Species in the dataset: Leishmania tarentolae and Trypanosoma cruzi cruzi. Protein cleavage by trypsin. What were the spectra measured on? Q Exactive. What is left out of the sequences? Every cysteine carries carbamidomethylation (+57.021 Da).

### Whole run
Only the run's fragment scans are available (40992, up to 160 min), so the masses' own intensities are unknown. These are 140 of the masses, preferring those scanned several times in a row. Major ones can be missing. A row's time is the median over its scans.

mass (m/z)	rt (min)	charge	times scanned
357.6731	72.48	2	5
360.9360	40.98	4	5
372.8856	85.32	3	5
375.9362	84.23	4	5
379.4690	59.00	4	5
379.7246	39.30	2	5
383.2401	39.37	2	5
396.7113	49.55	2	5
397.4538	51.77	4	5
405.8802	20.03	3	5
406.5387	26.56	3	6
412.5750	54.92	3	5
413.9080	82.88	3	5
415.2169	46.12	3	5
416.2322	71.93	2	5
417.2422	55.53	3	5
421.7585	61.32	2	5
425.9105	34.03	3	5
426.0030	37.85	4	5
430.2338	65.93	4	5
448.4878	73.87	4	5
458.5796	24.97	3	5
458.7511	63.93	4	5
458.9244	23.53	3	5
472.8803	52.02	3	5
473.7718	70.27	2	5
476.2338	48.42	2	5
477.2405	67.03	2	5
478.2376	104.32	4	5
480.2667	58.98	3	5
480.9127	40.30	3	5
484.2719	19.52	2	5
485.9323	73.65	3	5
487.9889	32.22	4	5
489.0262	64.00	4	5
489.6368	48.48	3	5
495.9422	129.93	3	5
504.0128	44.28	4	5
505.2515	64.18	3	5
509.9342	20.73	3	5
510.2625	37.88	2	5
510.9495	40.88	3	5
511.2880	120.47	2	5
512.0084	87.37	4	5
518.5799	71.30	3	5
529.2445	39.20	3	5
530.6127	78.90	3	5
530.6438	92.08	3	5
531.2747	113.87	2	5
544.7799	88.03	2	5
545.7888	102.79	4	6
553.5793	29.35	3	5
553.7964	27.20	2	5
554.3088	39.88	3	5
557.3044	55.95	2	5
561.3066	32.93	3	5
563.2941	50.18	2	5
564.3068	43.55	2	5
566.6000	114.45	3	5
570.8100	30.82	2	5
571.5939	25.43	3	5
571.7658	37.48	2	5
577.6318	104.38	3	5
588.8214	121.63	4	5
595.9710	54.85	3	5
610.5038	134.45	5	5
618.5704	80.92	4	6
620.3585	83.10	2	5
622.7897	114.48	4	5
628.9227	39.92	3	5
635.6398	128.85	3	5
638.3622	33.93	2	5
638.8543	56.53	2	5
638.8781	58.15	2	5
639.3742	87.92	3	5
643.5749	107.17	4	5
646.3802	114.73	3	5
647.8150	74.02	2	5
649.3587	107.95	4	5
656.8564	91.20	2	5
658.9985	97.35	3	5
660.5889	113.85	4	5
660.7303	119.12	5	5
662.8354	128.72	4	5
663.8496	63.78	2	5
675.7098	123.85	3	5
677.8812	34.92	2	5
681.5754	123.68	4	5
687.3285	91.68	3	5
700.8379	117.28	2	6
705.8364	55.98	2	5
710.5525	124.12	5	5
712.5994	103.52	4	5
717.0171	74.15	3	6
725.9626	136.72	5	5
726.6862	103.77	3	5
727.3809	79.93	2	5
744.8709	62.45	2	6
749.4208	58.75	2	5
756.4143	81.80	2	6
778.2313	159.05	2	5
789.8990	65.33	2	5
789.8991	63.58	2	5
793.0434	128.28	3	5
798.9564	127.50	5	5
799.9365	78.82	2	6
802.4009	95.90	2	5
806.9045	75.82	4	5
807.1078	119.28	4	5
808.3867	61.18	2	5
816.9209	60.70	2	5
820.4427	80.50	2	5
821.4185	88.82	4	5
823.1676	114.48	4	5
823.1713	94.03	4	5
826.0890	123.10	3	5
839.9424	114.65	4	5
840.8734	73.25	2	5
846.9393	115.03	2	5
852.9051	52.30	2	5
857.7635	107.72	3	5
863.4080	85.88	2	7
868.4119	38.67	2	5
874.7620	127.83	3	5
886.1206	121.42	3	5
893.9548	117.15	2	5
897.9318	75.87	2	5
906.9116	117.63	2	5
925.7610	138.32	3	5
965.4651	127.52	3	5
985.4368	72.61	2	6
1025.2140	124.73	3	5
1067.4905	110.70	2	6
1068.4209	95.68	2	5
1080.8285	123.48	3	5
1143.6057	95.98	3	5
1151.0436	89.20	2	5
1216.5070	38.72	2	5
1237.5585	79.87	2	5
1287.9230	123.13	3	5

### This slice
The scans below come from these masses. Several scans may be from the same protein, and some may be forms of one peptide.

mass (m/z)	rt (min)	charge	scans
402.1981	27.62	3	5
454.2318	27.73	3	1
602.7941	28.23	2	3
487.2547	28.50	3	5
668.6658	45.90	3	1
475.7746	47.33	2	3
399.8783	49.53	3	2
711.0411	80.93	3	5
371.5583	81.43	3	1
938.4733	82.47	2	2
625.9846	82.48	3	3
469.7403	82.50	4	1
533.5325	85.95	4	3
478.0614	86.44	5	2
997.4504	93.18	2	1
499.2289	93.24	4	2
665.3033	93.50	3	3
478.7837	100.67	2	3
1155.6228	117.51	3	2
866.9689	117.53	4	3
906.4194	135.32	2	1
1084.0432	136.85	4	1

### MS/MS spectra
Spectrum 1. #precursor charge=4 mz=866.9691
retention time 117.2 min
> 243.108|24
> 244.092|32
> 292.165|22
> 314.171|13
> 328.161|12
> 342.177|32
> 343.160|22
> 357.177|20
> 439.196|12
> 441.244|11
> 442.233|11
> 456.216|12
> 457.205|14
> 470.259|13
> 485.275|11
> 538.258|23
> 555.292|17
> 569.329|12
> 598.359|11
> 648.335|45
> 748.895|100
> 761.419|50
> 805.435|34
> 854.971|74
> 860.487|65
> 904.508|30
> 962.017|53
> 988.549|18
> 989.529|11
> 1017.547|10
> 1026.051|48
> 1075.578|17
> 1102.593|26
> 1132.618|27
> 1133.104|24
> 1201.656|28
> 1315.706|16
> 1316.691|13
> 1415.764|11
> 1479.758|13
Peak identities: 748.895 [y13++] | 805.435 [y14++] | 854.971 [y15++] | 904.508 [y16++] | 962.017 [y17++] | 1026.051 [y18++] | 1075.578 [y19++] | 1132.618 [y20++] | 292.165 [b2] | 648.335 [b5] | 761.419 [b6] | 860.487 [b7] | 988.549 [b8] | 1102.593 [b9] | 1201.656 [b10] | 1315.706 [b11] | 1479.758 [y13-NH3] | 1017.547 [y18-NH3++] | 243.108 [internal QN] | 244.092 [internal NE] | 314.171 [internal DVV] | 328.161 [internal NVN] | 342.177 [internal VQN] | 343.160 [internal VQD] | 357.177 [internal NEI] | 441.244 [internal VQNV] | 442.233 [internal VQDV] | 457.205 [internal NVQD] | 470.259 [internal NEIL] | 485.275 [internal KNEI]
Putative peptide: YKNEILVQNVNVQDVVIPASETRPEQVVQR (prob. 0.90)
From: KOW domain-containing protein (LtaPh_2517100, A0A640KIY1)

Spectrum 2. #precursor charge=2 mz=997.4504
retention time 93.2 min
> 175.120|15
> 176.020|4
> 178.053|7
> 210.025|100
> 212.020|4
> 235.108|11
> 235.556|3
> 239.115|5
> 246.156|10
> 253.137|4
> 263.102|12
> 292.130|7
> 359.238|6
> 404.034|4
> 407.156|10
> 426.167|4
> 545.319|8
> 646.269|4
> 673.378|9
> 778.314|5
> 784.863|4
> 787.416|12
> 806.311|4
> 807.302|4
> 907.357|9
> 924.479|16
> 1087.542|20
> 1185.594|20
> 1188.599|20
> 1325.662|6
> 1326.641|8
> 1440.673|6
Peak identities: 175.120 [y1] | 246.156 [y2] | 359.238 [y3] | 545.319 [y4] | 673.378 [y5] | 787.416 [y6] | 924.479 [y7] | 1087.542 [y8] | 1188.599 [y9] | 1325.662 [y10] | 1440.673 [y11] | 784.863 [y12++] | 263.102 [b2] | 426.167 [b3] | 806.311 [b6] | 907.357 [b7] | 235.108 [a2] | 778.314 [a6] | 239.115 [internal HT] | 292.130 [internal YQ] | 407.156 [internal YQD]
Putative peptide: DFYQDHTYHNQWIAR (prob. 0.99)
From: KOW domain-containing protein (LtaPh_2517100, A0A640KIY1)

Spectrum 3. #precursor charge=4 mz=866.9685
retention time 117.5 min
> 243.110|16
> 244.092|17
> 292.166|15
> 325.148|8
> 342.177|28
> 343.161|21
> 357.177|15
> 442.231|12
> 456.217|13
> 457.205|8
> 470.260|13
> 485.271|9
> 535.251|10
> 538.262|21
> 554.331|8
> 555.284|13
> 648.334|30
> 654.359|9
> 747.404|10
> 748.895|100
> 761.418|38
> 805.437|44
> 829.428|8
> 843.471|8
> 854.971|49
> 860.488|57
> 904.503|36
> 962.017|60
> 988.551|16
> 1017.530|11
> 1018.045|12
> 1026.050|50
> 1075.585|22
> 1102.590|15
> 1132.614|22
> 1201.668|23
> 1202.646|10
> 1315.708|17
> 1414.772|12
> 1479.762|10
Same precursor as scan 1 and at about the same time. Recurring here: scan 1's y13++, y14++, y15++, y16++, y17++, y18++, y19++ and y20++.
Peak identities: 748.895 [y13++] | 805.437 [y14++] | 854.971 [y15++] | 904.503 [y16++] | 962.017 [y17++] | 1026.050 [y18++] | 1075.585 [y19++] | 1132.614 [y20++] | 292.166 [b2] | 535.251 [b4] | 648.334 [b5] | 761.418 [b6] | 860.488 [b7] | 988.551 [b8] | 1102.590 [b9] | 1201.668 [b10] | 1315.708 [b11] | 1414.772 [b12] | 829.428 [b14++] | 1479.762 [y13-NH3] | 1017.530 [y18-NH3++] | 843.471 [b7-NH3] | 243.110 [internal QN] | 244.092 [internal NE] | 342.177 [internal VQN] | 343.161 [internal VQD] | 357.177 [internal NEI] | 442.231 [internal VQDV] | 457.205 [internal NVQD] | 470.260 [internal NEIL] | 485.271 [internal KNEI]
Putative peptide: YKNEILVQNVNVQDVVIPASETRPEQVVQR (prob. 0.99)
From: KOW domain-containing protein (LtaPh_2517100, A0A640KIY1)

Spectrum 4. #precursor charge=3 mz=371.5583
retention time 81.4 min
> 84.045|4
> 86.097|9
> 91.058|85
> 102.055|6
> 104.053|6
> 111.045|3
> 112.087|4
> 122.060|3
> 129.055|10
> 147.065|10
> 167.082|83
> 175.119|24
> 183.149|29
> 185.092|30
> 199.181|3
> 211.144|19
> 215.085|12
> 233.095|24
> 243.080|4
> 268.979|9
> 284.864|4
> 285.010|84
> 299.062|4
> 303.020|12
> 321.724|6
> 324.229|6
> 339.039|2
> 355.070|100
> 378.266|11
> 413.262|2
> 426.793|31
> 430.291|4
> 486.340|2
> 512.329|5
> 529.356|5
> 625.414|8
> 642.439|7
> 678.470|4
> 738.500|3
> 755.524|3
Peak identities: 175.119 [y1] | 430.291 [y3] | 529.356 [y4] | 642.439 [y5] | 321.724 [y5++] | 755.524 [y6] | 378.266 [y6++] | 426.793 [y7++] | 284.864 [y7+++] | 413.262 [y3-NH3] | 512.329 [y4-NH3] | 625.414 [y5-NH3] | 738.500 [y6-NH3] | 243.080 [b2-H2O] | 102.055 [a1] | 233.095 [a2] | 324.229 [internal PLL] | 678.470 [internal PLLVVR] | 84.045 [immonium E-H2O] | 86.097 [immonium L/I] | 104.053 [immonium M] | 112.087 [immonium R-NH3]
Putative peptide: EMPLLVVRR (prob. 0.99)
From: KOW domain-containing protein (LtaPh_2517100, A0A640KIY1)

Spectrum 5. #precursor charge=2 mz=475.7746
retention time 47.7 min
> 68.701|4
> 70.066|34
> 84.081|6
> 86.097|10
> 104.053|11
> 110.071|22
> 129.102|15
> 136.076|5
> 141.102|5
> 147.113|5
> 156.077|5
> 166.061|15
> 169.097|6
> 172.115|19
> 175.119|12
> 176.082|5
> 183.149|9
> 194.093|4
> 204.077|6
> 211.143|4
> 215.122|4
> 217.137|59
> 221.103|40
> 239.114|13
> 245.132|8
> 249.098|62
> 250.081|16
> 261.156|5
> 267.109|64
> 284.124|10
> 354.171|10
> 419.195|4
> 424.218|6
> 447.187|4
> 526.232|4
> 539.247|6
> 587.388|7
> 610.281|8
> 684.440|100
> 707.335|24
Peak identities: 175.119 [y1] | 587.388 [y5] | 684.440 [y6] | 267.109 [b2] | 249.098 [b2-H2O] | 239.114 [a2] | 183.149 [internal PI-CO] | 211.143 [internal PI] | 70.066 [immonium P] | 86.097 [immonium L/I] | 110.071 [immonium H]
Putative peptide: EHPISVLR (prob. 0.90)
From: KOW domain-containing protein (LtaPh_2517100, A0A640KIY1)
Looks chimeric with: MIPADYNK (2+), giving 147.113 [y1] | 245.132 [b2] | 261.156 [y2] | 424.218 [y3] | 539.247 [y4] | 610.281 [y5] | 707.335 [y6]

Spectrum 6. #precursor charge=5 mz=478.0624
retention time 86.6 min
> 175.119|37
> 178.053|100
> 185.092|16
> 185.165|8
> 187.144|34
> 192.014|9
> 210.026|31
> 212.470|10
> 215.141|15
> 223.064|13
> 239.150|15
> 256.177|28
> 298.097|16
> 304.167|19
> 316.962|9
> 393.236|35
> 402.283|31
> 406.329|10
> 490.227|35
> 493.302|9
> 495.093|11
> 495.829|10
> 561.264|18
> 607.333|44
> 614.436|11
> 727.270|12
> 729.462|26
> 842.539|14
Peak identities: 175.119 [y1] | 402.283 [y3] | 614.436 [y5] | 729.462 [y6] | 256.177 [b2] | 393.236 [b3] | 607.333 [b5] | 304.167 [b5++] | 239.150 [b2-NH3] | 185.092 [internal PS] | 298.097 [internal CH]
Putative peptide: VRHVDPSTNQLCHLDIVKVR (prob. 0.90)
From: KOW domain-containing protein (LtaPh_2517100, A0A640KIY1)

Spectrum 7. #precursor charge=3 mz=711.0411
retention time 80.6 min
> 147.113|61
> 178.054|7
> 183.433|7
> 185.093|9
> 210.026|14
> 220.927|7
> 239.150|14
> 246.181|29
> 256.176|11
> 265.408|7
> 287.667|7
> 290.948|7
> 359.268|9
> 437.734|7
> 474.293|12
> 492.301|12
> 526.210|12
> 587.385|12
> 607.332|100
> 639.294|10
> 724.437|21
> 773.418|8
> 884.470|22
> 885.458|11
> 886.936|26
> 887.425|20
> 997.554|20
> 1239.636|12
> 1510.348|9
Compared with scan 6, the neutral mass is about 255.17 Da lighter. Recurring here: scan 6's b2 and b5. Moved by the same mass: scan 6's y3 to 147.113 (y1 here), y5 to 359.268 (y3 here), y6 to 474.293 (y4 here).
Peak identities: 147.113 [y1] | 246.181 [y2] | 359.268 [y3] | 474.293 [y4] | 587.385 [y5] | 724.437 [y6] | 884.470 [y7] | 997.554 [y8] | 1239.636 [y10] | 256.176 [b2] | 492.301 [b4] | 607.332 [b5] | 886.936 [b15++] | 239.150 [b2-NH3] | 773.418 [b7-H2O] | 437.734 [b8-H2O++] | 185.093 [internal PS] | 526.210 [internal CHLD]
Putative peptide: VRHVDPSTNQLCHLDIVK (prob. 0.99)
From: KOW domain-containing protein (LtaPh_2517100, A0A640KIY1)

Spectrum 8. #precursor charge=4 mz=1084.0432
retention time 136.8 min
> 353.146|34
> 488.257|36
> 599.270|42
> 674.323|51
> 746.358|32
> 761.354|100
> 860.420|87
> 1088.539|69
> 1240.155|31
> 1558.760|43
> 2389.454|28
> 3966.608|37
Peak identities: 488.257 [y5] | 674.323 [y7] | 761.354 [y8] | 860.420 [y9] | 1088.539 [y11] | 599.270 [internal PGDTVE]
Putative peptide: VQIAGRYPYFSPDYEIKPWIWYPGDTVEVVSGEGAGQR at M+3 (prob. 0.60)
From: KOW domain-containing protein (LtaPh_2517100, A0A640KIY1), if the peptide is right

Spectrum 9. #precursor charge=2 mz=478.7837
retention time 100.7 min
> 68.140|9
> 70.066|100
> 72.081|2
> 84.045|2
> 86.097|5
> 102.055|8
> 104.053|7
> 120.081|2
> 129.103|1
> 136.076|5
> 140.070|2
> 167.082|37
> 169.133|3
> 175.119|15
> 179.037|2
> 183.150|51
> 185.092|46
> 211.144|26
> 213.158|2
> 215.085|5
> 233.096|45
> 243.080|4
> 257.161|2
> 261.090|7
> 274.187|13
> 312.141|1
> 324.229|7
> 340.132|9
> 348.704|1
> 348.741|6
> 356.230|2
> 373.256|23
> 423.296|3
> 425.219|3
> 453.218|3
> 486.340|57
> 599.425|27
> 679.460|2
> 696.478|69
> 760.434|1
Relative to scan 4, the neutral mass is about 156.10 Da lighter. Shared peaks include scan 4's y1. Moved by the same mass, divided by the ion's charge: scan 4's y3 to 274.187 (y2 here), y4 to 373.256 (y3 here), y5 to 486.340 (y4 here), y6 to 599.425 (y5 here), y7++ to 348.741 (y6++ here).
Peak identities: 175.119 [y1] | 274.187 [y2] | 373.256 [y3] | 486.340 [y4] | 599.425 [y5] | 696.478 [y6] | 348.741 [y6++] | 261.090 [b2] | 257.161 [y2-NH3] | 356.230 [y3-NH3] | 243.080 [b2-H2O] | 340.132 [b3-H2O] | 453.218 [b4-H2O] | 102.055 [a1] | 233.096 [a2] | 183.150 [internal PL-CO] | 211.144 [internal PL] | 213.158 [internal LV] | 324.229 [internal PLL] | 423.296 [internal PLLV] | 70.066 [immonium P] | 72.081 [immonium V] | 84.045 [immonium E-H2O] | 86.097 [immonium L/I] | 104.053 [immonium M]
Putative peptide: EMPLLVVR (prob. 0.99)
From: KOW domain-containing protein (LtaPh_2517100, A0A640KIY1)

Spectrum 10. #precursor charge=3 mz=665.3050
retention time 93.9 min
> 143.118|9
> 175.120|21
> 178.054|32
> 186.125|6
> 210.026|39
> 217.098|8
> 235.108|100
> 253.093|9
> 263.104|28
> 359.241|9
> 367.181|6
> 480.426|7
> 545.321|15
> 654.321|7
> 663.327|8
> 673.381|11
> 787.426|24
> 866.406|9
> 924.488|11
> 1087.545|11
Same neutral mass as scan 2, at another charge. The peaks in common include that scan's b2, y1, y3, y4, y5, y6, y7 and y8.
Peak identities: 175.120 [y1] | 359.241 [y3] | 545.321 [y4] | 673.381 [y5] | 787.426 [y6] | 924.488 [y7] | 1087.545 [y8] | 663.327 [y10++] | 866.406 [y13++] | 263.104 [b2] | 654.321 [y10-H2O++] | 235.108 [a2] | 253.093 [internal DH]
Putative peptide: DFYQDHTYHNQWIAR (prob. 0.99)
From: KOW domain-containing protein (LtaPh_2517100, A0A640KIY1)

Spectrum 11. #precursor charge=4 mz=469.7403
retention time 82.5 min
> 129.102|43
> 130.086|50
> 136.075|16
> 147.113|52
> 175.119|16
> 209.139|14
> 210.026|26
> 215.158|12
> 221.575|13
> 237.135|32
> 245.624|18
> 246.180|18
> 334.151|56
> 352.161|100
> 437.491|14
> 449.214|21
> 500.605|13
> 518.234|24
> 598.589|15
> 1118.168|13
Relative to scan 7, the neutral mass is about 255.17 Da lighter. Recurring here: scan 7's y1 and y2. Moved by the same mass: scan 7's b4 to 237.135 (b2 here), b5 to 352.161 (b3 here).
Peak identities: 147.113 [y1] | 246.180 [y2] | 237.135 [b2] | 352.161 [b3] | 449.214 [b4] | 129.102 [y1-H2O] | 130.086 [y1-NH3] | 334.151 [b3-H2O] | 518.234 [b5-H2O] | 209.139 [a2]
Putative peptide: HVDPSTNQLCHLDIVK (prob. 0.90)
From: KOW domain-containing protein (LtaPh_2517100, A0A640KIY1)

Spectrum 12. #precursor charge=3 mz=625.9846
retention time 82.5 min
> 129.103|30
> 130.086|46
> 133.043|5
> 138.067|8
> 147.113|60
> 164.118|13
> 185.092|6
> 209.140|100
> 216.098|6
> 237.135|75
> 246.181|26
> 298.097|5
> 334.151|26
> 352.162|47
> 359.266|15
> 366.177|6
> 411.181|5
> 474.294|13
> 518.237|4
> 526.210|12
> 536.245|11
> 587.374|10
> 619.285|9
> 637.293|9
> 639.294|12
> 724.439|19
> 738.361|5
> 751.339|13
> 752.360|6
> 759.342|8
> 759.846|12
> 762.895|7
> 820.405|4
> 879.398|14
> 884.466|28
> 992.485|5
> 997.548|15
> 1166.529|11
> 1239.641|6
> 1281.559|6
Same neutral mass as scan 11, in a different charge state and at about the same time. Recurring here: that scan's b2, b3, y1 and y2.
Peak identities: 147.113 [y1] | 246.181 [y2] | 359.266 [y3] | 474.294 [y4] | 587.374 [y5] | 724.439 [y6] | 884.466 [y7] | 997.548 [y8] | 1239.641 [y10] | 762.895 [y13++] | 820.405 [y14++] | 237.135 [b2] | 352.162 [b3] | 536.245 [b5] | 637.293 [b6] | 751.339 [b7] | 879.398 [b8] | 992.485 [b9] | 759.342 [b13++] | 129.103 [y1-H2O] | 130.086 [y1-NH3] | 334.151 [b3-H2O] | 518.237 [b5-H2O] | 619.285 [b6-H2O] | 209.140 [a2] | 185.092 [internal PS] | 216.098 [internal TN] | 298.097 [internal CH] | 366.177 [internal HLD] | 411.181 [internal LCH] | 526.210 [internal CHLD] | 133.043 [immonium C(cam)] | 759.846 [b13++ 13C]
Putative peptide: HVDPSTNQLCHLDIVK (prob. 0.99)
From: KOW domain-containing protein (LtaPh_2517100, A0A640KIY1)

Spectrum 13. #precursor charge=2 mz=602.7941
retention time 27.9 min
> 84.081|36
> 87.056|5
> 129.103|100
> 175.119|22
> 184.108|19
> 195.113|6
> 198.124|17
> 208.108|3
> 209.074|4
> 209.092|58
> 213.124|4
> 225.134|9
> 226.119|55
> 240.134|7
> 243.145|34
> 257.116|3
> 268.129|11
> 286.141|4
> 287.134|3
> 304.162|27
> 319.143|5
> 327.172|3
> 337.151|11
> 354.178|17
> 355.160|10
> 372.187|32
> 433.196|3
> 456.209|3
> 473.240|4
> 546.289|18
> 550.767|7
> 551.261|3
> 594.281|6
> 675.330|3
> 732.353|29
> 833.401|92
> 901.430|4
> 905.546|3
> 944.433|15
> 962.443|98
Peak identities: 175.119 [y1] | 304.162 [y2] | 546.289 [y4] | 675.330 [y5] | 732.353 [y6] | 833.401 [y7] | 962.443 [y8] | 243.145 [b2] | 372.187 [b3] | 473.240 [b4] | 901.430 [b8] | 287.134 [y2-NH3] | 944.433 [y8-H2O] | 225.134 [b2-H2O] | 226.119 [b2-NH3] | 354.178 [b3-H2O] | 355.160 [b3-NH3] | 456.209 [b4-NH3] | 257.116 [b5-NH3++] | 87.056 [a1] | 594.281 [p-NH3++] | 84.081 [immonium K-NH3]
Putative peptide: NKETGELEER (prob. 0.99)
From: KOW domain-containing protein (LtaPh_2517100, A0A640KIY1)

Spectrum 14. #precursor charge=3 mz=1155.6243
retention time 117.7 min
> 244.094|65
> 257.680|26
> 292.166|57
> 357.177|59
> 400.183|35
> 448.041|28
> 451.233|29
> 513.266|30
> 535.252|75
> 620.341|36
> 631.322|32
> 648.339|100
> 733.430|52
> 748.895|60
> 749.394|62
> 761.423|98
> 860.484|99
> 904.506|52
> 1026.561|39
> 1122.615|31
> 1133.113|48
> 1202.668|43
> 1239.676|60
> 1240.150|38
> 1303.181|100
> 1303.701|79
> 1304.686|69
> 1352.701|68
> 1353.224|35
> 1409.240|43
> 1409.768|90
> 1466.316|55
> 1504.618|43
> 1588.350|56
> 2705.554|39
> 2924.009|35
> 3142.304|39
The same neutral mass as scan 1, in a different charge state. Shared peaks include that scan's b2, b5, b6, b7, y13++ and y16++.
Peak identities: 748.895 [y13++] | 904.506 [y16++] | 1303.181 [y23++] | 1352.701 [y24++] | 1409.240 [y25++] | 292.166 [b2] | 535.252 [b4] | 648.339 [b5] | 761.423 [b6] | 860.484 [b7] | 1409.768 [b25-H2O++] | 620.341 [a5] | 733.430 [a6] | 244.094 [internal NE] | 357.177 [internal NEI] | 749.394 [y13++ 13C]
Putative peptide: YKNEILVQNVNVQDVVIPASETRPEQVVQR (prob. 0.60)
From: KOW domain-containing protein (LtaPh_2517100, A0A640KIY1), if the peptide is right

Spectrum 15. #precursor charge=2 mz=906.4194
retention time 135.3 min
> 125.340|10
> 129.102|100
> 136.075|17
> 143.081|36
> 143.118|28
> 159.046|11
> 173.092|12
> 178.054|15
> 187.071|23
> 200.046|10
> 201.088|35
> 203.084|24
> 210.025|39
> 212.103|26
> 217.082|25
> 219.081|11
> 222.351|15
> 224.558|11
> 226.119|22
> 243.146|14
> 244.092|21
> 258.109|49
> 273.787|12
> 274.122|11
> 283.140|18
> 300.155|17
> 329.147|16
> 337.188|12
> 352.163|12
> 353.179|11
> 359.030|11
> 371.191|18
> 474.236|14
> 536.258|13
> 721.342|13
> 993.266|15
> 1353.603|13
Peak identities: no ion series assigned
Putative peptide: unidentified

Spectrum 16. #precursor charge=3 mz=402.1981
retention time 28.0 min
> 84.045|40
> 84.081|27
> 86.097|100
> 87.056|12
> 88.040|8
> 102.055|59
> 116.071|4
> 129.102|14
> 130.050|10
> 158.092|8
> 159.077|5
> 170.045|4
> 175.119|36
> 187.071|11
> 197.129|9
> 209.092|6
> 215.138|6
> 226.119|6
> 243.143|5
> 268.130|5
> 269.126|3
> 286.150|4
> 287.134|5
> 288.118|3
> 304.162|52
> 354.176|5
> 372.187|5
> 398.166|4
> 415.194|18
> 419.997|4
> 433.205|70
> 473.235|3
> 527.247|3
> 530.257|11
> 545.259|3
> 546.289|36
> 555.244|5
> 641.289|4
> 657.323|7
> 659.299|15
The same neutral mass as scan 13, in a different charge state and at about the same time. The peaks in common include that scan's b2, b3, b4, y1, y2 and y4.
Peak identities: 175.119 [y1] | 304.162 [y2] | 433.205 [y3] | 546.289 [y4] | 243.143 [b2] | 372.187 [b3] | 473.235 [b4] | 530.257 [b5] | 659.299 [b6] | 158.092 [y1-NH3] | 286.150 [y2-H2O] | 287.134 [y2-NH3] | 415.194 [y3-H2O] | 657.323 [y5-H2O] | 226.119 [b2-NH3] | 354.176 [b3-H2O] | 641.289 [b6-H2O] | 87.056 [a1] | 159.077 [internal TG] | 187.071 [internal GE] | 288.118 [internal ETG] | 84.045 [immonium E-H2O] | 84.081 [immonium K-NH3] | 86.097 [immonium L/I] | 102.055 [immonium E]
Putative peptide: NKETGELEER (prob. 0.98)
From: KOW domain-containing protein (LtaPh_2517100, A0A640KIY1)

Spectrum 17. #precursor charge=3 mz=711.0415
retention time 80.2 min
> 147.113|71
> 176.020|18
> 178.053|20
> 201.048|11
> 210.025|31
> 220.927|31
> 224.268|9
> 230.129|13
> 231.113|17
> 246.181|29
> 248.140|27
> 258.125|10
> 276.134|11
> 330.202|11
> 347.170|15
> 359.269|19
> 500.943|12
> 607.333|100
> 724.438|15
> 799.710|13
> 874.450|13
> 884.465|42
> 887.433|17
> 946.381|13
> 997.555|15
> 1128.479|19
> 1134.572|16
Same precursor as scan 7 and at about the same time. The peaks in common include scan 7's b5, y1, y2, y3, y6, y7 and y8.
Peak identities: 147.113 [y1] | 246.181 [y2] | 359.269 [y3] | 724.438 [y6] | 884.465 [y7] | 997.555 [y8] | 607.333 [b5] | 1134.572 [b10] | 874.450 [b8-H2O]
Putative peptide: VRHVDPSTNQLCHLDIVK (prob. 0.90)
From: KOW domain-containing protein (LtaPh_2517100, A0A640KIY1)

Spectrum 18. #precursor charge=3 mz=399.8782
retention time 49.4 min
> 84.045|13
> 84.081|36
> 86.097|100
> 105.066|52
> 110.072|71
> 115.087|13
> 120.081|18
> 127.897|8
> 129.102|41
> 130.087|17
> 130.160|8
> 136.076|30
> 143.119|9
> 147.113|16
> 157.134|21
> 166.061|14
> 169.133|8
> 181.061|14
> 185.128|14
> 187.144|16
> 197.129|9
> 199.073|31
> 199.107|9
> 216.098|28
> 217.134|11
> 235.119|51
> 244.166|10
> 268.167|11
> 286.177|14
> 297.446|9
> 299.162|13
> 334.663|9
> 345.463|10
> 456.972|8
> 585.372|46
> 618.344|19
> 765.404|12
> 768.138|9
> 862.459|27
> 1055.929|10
Peak identities: 147.113 [y1] | 244.166 [y2] | 618.344 [y5] | 765.404 [y6] | 862.459 [y7] | 199.107 [b2] | 129.102 [y1-H2O] | 130.087 [y1-NH3] | 84.081 [immonium K-NH3] | 110.072 [immonium H] | 120.081 [immonium F]
Putative peptide: TPHPFSMRPK (prob. 0.99)
From: Uncharacterized protein (LtaPh_2205300, A0A640KGD8)

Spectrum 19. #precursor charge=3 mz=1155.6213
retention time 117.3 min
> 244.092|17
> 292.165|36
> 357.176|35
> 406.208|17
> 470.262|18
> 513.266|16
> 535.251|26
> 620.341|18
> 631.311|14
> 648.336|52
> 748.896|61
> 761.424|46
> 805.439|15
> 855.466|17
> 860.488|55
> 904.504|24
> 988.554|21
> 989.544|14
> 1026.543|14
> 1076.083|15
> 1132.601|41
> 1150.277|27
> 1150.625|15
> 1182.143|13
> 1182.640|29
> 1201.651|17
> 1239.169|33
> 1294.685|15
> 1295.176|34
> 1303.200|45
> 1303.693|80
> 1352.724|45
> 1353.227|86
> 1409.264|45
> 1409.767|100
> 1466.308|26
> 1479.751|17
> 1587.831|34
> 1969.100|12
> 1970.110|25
The same neutral mass as scan 3, in a different charge state and at about the same time. The peaks in common include that scan's b6, b7, b8, b10, y13++, y14++, y16++ and y20++.
Peak identities: 855.466 [y7] | 748.896 [y13++] | 805.439 [y14++] | 904.504 [y16++] | 1132.601 [y20++] | 1182.143 [y21++] | 1239.169 [y22++] | 1303.200 [y23++] | 1352.724 [y24++] | 1409.264 [y25++] | 292.165 [b2] | 406.208 [b3] | 535.251 [b4] | 648.336 [b5] | 761.424 [b6] | 860.488 [b7] | 988.554 [b8] | 1201.651 [b10] | 1969.100 [b17] | 1479.751 [y13-NH3] | 1294.685 [y23-NH3++] | 631.311 [b5-NH3] | 620.341 [a5] | 244.092 [internal NE] | 357.176 [internal NEI] | 470.262 [internal NEIL] | 1182.640 [y21++ 13C] | 1295.176 [y23-NH3++ 13C] | 1303.693 [y23++ 13C] | 1353.227 [y24++ 13C] | 1409.767 [y25++ 13C] | 1970.110 [b17 13C]
Putative peptide: YKNEILVQNVNVQDVVIPASETRPEQVVQR (prob. 0.90)
From: KOW domain-containing protein (LtaPh_2517100, A0A640KIY1)

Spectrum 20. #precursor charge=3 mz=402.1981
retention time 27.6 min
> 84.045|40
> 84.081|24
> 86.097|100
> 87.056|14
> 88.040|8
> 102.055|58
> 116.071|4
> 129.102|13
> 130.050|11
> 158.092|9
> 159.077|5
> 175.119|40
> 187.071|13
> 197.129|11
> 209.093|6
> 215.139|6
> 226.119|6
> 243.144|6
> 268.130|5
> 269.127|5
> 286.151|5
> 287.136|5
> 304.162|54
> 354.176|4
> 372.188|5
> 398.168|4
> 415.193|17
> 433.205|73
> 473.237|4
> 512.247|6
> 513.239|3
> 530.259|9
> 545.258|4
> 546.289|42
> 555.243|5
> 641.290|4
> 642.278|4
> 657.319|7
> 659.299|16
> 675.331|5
The same precursor as scan 16 and at about the same time. Recurring here: scan 16's b3, b4, b5, b6, y1, y2, y3 and y4.
Peak identities: 175.119 [y1] | 304.162 [y2] | 433.205 [y3] | 546.289 [y4] | 675.331 [y5] | 243.144 [b2] | 372.188 [b3] | 473.237 [b4] | 530.259 [b5] | 659.299 [b6] | 158.092 [y1-NH3] | 286.151 [y2-H2O] | 287.136 [y2-NH3] | 415.193 [y3-H2O] | 657.319 [y5-H2O] | 226.119 [b2-NH3] | 354.176 [b3-H2O] | 512.247 [b5-H2O] | 641.290 [b6-H2O] | 642.278 [b6-NH3] | 87.056 [a1] | 159.077 [internal TG] | 187.071 [internal GE] | 84.045 [immonium E-H2O] | 84.081 [immonium K-NH3] | 86.097 [immonium L/I] | 102.055 [immonium E]
Putative peptide: NKETGELEER (prob. 0.98)
From: KOW domain-containing protein (LtaPh_2517100, A0A640KIY1)

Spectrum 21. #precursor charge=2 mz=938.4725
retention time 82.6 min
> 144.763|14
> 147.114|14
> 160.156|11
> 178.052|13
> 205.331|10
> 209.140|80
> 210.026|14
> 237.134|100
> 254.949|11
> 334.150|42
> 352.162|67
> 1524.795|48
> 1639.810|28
Same neutral mass as scan 12, at another charge and at about the same time. The peaks in common include that scan's b2, b3 and y1.
Peak identities: 147.114 [y1] | 1524.795 [y13] | 1639.810 [y14] | 237.134 [b2] | 352.162 [b3] | 334.150 [b3-H2O] | 209.140 [a2]
Putative peptide: HVDPSTNQLCHLDIVK (prob. 0.60)
From: KOW domain-containing protein (LtaPh_2517100, A0A640KIY1), if the peptide is right

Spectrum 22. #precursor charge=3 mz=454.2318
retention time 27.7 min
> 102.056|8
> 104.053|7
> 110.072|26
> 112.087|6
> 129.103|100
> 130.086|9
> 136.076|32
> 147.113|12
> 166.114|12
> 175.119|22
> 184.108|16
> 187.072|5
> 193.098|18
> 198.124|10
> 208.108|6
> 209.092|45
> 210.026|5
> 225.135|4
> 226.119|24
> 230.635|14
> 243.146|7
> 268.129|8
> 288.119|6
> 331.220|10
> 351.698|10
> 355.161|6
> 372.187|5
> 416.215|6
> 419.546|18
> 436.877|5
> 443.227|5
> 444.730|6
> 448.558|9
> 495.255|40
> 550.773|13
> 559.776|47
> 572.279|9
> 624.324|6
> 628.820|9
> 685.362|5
Relative to scan 13, this peptide measures about 156.10 Da heavier. Shared peaks include that scan's b2, b3 and y1.
Peak identities: 175.119 [y1] | 331.220 [y2] | 166.114 [y2++] | 230.635 [y3++] | 351.698 [y5++] | 444.730 [y7++] | 495.255 [y8++] | 559.776 [y9++] | 416.215 [y10+++] | 243.146 [b2] | 372.187 [b3] | 572.279 [y4-NH3] | 685.362 [y5-NH3] | 550.773 [y9-H2O++] | 225.135 [b2-H2O] | 226.119 [b2-NH3] | 355.161 [b3-NH3] | 448.558 [p-NH3+++] | 187.072 [internal GE] | 288.119 [internal ETG] | 102.056 [immonium E] | 112.087 [immonium R-NH3]
Putative peptide: NKETGELEERR (prob. 0.99)
From: KOW domain-containing protein (LtaPh_2517100, A0A640KIY1)

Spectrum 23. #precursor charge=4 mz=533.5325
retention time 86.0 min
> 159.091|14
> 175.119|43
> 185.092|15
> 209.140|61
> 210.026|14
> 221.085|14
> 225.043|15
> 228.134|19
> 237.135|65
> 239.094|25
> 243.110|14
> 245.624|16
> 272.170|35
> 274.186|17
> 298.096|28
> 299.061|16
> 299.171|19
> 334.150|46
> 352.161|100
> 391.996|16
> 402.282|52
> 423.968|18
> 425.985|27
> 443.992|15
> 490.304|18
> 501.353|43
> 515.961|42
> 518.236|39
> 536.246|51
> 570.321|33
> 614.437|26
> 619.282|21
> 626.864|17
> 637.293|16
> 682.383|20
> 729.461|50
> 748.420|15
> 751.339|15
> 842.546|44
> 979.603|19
Against scan 11, the neutral mass is about 255.17 Da heavier. Recurring here: scan 11's b2 and b3. Moved by the same mass: that scan's y1 to 402.282 (y3 here), y2 to 501.353 (y4 here).
Peak identities: 175.119 [y1] | 274.186 [y2] | 402.282 [y3] | 501.353 [y4] | 614.437 [y5] | 729.461 [y6] | 842.546 [y7] | 979.603 [y8] | 490.304 [y8++] | 570.321 [y9++] | 626.864 [y10++] | 237.135 [b2] | 352.161 [b3] | 536.246 [b5] | 637.293 [b6] | 751.339 [b7] | 682.383 [y11-NH3++] | 334.150 [b3-H2O] | 518.236 [b5-H2O] | 619.282 [b6-H2O] | 209.140 [a2] | 185.092 [internal PS] | 243.110 [internal NQ] | 298.096 [internal CH]
Putative peptide: HVDPSTNQLCHLDIVKVR (prob. 0.99)
From: KOW domain-containing protein (LtaPh_2517100, A0A640KIY1)

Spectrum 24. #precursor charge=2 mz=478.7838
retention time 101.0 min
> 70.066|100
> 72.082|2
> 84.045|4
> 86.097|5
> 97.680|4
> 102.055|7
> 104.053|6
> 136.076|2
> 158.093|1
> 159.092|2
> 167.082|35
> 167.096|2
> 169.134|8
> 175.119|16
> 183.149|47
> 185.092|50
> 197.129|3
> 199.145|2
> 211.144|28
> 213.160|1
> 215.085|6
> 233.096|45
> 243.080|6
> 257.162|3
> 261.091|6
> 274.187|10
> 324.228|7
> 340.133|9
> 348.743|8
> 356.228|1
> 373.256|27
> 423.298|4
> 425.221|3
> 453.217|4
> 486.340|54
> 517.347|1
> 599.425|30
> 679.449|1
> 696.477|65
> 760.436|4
The same precursor as scan 9 and at about the same time. Shared peaks include scan 9's b2, y1, y2, y3, y4, y5, y6 and y6++.
Peak identities: 175.119 [y1] | 274.187 [y2] | 373.256 [y3] | 486.340 [y4] | 599.425 [y5] | 696.477 [y6] | 348.743 [y6++] | 261.091 [b2] | 158.093 [y1-NH3] | 257.162 [y2-NH3] | 356.228 [y3-NH3] | 679.449 [y6-NH3] | 243.080 [b2-H2O] | 340.133 [b3-H2O] | 453.217 [b4-H2O] | 102.055 [a1] | 233.096 [a2] | 183.149 [internal PL-CO] | 199.145 [internal VV] | 211.144 [internal PL] | 213.160 [internal LV] | 324.228 [internal PLL] | 423.298 [internal PLLV] | 70.066 [immonium P] | 72.082 [immonium V] | 84.045 [immonium E-H2O] | 86.097 [immonium L/I] | 104.053 [immonium M]
Putative peptide: EMPLLVVR (prob. 0.99)
From: KOW domain-containing protein (LtaPh_2517100, A0A640KIY1)

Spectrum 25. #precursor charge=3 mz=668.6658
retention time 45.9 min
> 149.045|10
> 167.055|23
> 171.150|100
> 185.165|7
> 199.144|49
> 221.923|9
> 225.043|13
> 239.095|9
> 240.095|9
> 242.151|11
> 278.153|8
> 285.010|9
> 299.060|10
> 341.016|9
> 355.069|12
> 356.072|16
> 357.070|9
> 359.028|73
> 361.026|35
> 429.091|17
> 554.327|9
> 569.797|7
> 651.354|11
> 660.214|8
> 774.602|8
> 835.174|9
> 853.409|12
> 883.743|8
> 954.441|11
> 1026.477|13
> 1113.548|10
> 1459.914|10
Peak identities: 278.153 [y2] | 853.409 [y9] | 954.441 [y10] | 199.144 [b2] | 554.327 [b5] | 651.354 [b6-NH3] | 171.150 [a2]
Putative peptide: VVLQNNSHSATGSSTAATMK (prob. 0.90)
From: Uncharacterized protein (LtaPh_2205300, A0A640KGD8)

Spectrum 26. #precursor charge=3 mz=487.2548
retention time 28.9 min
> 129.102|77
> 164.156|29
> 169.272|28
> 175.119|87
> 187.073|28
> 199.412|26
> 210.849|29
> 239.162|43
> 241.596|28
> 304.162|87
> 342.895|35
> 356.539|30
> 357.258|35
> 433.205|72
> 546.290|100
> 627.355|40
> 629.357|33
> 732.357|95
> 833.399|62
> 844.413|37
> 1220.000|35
Compared with scan 13, the neutral mass is about 255.17 Da heavier. The peaks in common include scan 13's y1, y2, y4, y6 and y7. Shifted by that mass: scan 13's b3 to 627.355 (b5 here).
Peak identities: 175.119 [y1] | 304.162 [y2] | 433.205 [y3] | 546.290 [y4] | 732.357 [y6] | 833.399 [y7] | 627.355 [b5] | 187.073 [internal GE]
Putative peptide: VRNKETGELEER (prob. 0.99)
From: KOW domain-containing protein (LtaPh_2517100, A0A640KIY1)

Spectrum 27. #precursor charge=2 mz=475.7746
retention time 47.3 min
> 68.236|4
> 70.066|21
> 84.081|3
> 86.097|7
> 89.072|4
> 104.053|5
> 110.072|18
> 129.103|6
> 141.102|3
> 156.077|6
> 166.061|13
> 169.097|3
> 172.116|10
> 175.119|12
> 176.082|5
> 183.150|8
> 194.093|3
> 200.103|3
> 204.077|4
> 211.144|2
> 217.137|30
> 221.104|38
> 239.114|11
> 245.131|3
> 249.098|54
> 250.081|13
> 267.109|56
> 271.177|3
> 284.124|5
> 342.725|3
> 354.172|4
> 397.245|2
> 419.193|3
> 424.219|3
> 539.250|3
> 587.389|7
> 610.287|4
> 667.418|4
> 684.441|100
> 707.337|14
Same precursor as scan 5 and at about the same time. The peaks in common include scan 5's b2, y1, y5 and y6.
Peak identities: 175.119 [y1] | 587.389 [y5] | 684.441 [y6] | 342.725 [y6++] | 267.109 [b2] | 271.177 [y2-NH3] | 667.418 [y6-NH3] | 249.098 [b2-H2O] | 239.114 [a2] | 183.150 [internal PI-CO] | 211.144 [internal PI] | 397.245 [internal PISV] | 70.066 [immonium P] | 86.097 [immonium L/I] | 110.072 [immonium H]
Putative peptide: EHPISVLR (prob. 0.90)
From: KOW domain-containing protein (LtaPh_2517100, A0A640KIY1)
Looks chimeric with: MIPADYNK (2+), giving 245.131 [b2] | 424.219 [y3] | 539.250 [y4] | 610.287 [y5] | 707.337 [y6]

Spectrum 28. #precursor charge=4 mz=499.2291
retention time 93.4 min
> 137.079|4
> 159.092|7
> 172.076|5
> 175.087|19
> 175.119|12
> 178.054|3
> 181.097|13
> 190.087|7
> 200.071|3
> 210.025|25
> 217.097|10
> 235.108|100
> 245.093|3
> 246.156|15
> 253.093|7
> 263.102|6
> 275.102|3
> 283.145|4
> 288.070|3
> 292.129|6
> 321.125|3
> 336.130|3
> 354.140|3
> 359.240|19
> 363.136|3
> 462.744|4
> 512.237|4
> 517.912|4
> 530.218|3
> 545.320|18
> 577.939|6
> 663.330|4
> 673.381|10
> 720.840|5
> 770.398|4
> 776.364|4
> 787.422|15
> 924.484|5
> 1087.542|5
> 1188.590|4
The same neutral mass as scan 2, at another charge and at about the same time. The peaks in common include scan 2's y2, y3, y4, y5, y6, y7, y8 and y9.
Peak identities: 175.119 [y1] | 246.156 [y2] | 359.240 [y3] | 545.320 [y4] | 673.381 [y5] | 787.422 [y6] | 924.484 [y7] | 462.744 [y7++] | 1087.542 [y8] | 1188.590 [y9] | 663.330 [y10++] | 720.840 [y11++] | 577.939 [y13+++] | 263.102 [b2] | 770.398 [y6-NH3] | 776.364 [y12-NH3++] | 245.093 [b2-H2O] | 235.108 [a2] | 253.093 [internal DH] | 292.129 [internal YQ] | 336.130 [internal DHT-H2O] | 354.140 [internal DHT] | 159.092 [immonium W]
Putative peptide: DFYQDHTYHNQWIAR (prob. 0.99)
From: KOW domain-containing protein (LtaPh_2517100, A0A640KIY1)

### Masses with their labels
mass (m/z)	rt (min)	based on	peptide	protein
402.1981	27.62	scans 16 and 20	NKETGELEER	KOW domain-containing protein (A0A640KIY1)
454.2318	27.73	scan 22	NKETGELEERR	KOW domain-containing protein (A0A640KIY1)
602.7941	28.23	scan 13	NKETGELEER	KOW domain-containing protein (A0A640KIY1)
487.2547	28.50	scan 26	VRNKETGELEER	KOW domain-containing protein (A0A640KIY1)
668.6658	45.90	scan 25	VVLQNNSHSATGSSTAATMK	Uncharacterized protein (A0A640KGD8)
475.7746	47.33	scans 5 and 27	EHPISVLR	KOW domain-containing protein (A0A640KIY1)
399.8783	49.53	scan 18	TPHPFSMRPK	Uncharacterized protein (A0A640KGD8)
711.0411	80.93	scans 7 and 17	VRHVDPSTNQLCHLDIVK	KOW domain-containing protein (A0A640KIY1)
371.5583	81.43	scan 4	EMPLLVVRR	KOW domain-containing protein (A0A640KIY1)
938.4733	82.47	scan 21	HVDPSTNQLCHLDIVK (uncertain)	KOW domain-containing protein (A0A640KIY1), if the peptide is right
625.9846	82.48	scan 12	HVDPSTNQLCHLDIVK	KOW domain-containing protein (A0A640KIY1)
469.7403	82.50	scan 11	HVDPSTNQLCHLDIVK	KOW domain-containing protein (A0A640KIY1)
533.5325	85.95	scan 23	HVDPSTNQLCHLDIVKVR	KOW domain-containing protein (A0A640KIY1)
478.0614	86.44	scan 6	VRHVDPSTNQLCHLDIVKVR	KOW domain-containing protein (A0A640KIY1)
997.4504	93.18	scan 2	DFYQDHTYHNQWIAR	KOW domain-containing protein (A0A640KIY1)
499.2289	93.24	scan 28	DFYQDHTYHNQWIAR	KOW domain-containing protein (A0A640KIY1)
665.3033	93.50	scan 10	DFYQDHTYHNQWIAR	KOW domain-containing protein (A0A640KIY1)
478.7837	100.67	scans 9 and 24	EMPLLVVR	KOW domain-containing protein (A0A640KIY1)
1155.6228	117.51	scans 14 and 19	YKNEILVQNVNVQDVVIPASETRPEQVVQR	KOW domain-containing protein (A0A640KIY1)
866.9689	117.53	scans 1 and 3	YKNEILVQNVNVQDVVIPASETRPEQVVQR	KOW domain-containing protein (A0A640KIY1)
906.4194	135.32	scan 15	unlabelled	-
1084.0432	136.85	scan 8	VQIAGRYPYFSPDYEIKPWIWYPGDTVEVVSGEGAGQR at M+3 (uncertain)	KOW domain-containing protein (A0A640KIY1), if the peptide is right

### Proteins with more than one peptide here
- Scans 1, 2, 3, 4, 5, 6, 7, 9, 10, 11, 12, 13, 16, 17, 19, 20, 22, 23, 24, 26, 27 and 28: 12 peptides of KOW domain-containing protein (LtaPh_2517100, A0A640KIY1). These scans cover residues 69-83, 137-205 and 247-255 of its 293 residues. Scans 8, 14 and 21 may belong here too.
- Scans 18 and 25: 2 peptides of Uncharacterized protein (LtaPh_2205300, A0A640KGD8). These scans cover residues 700-719 and 848-857 of its 892 residues.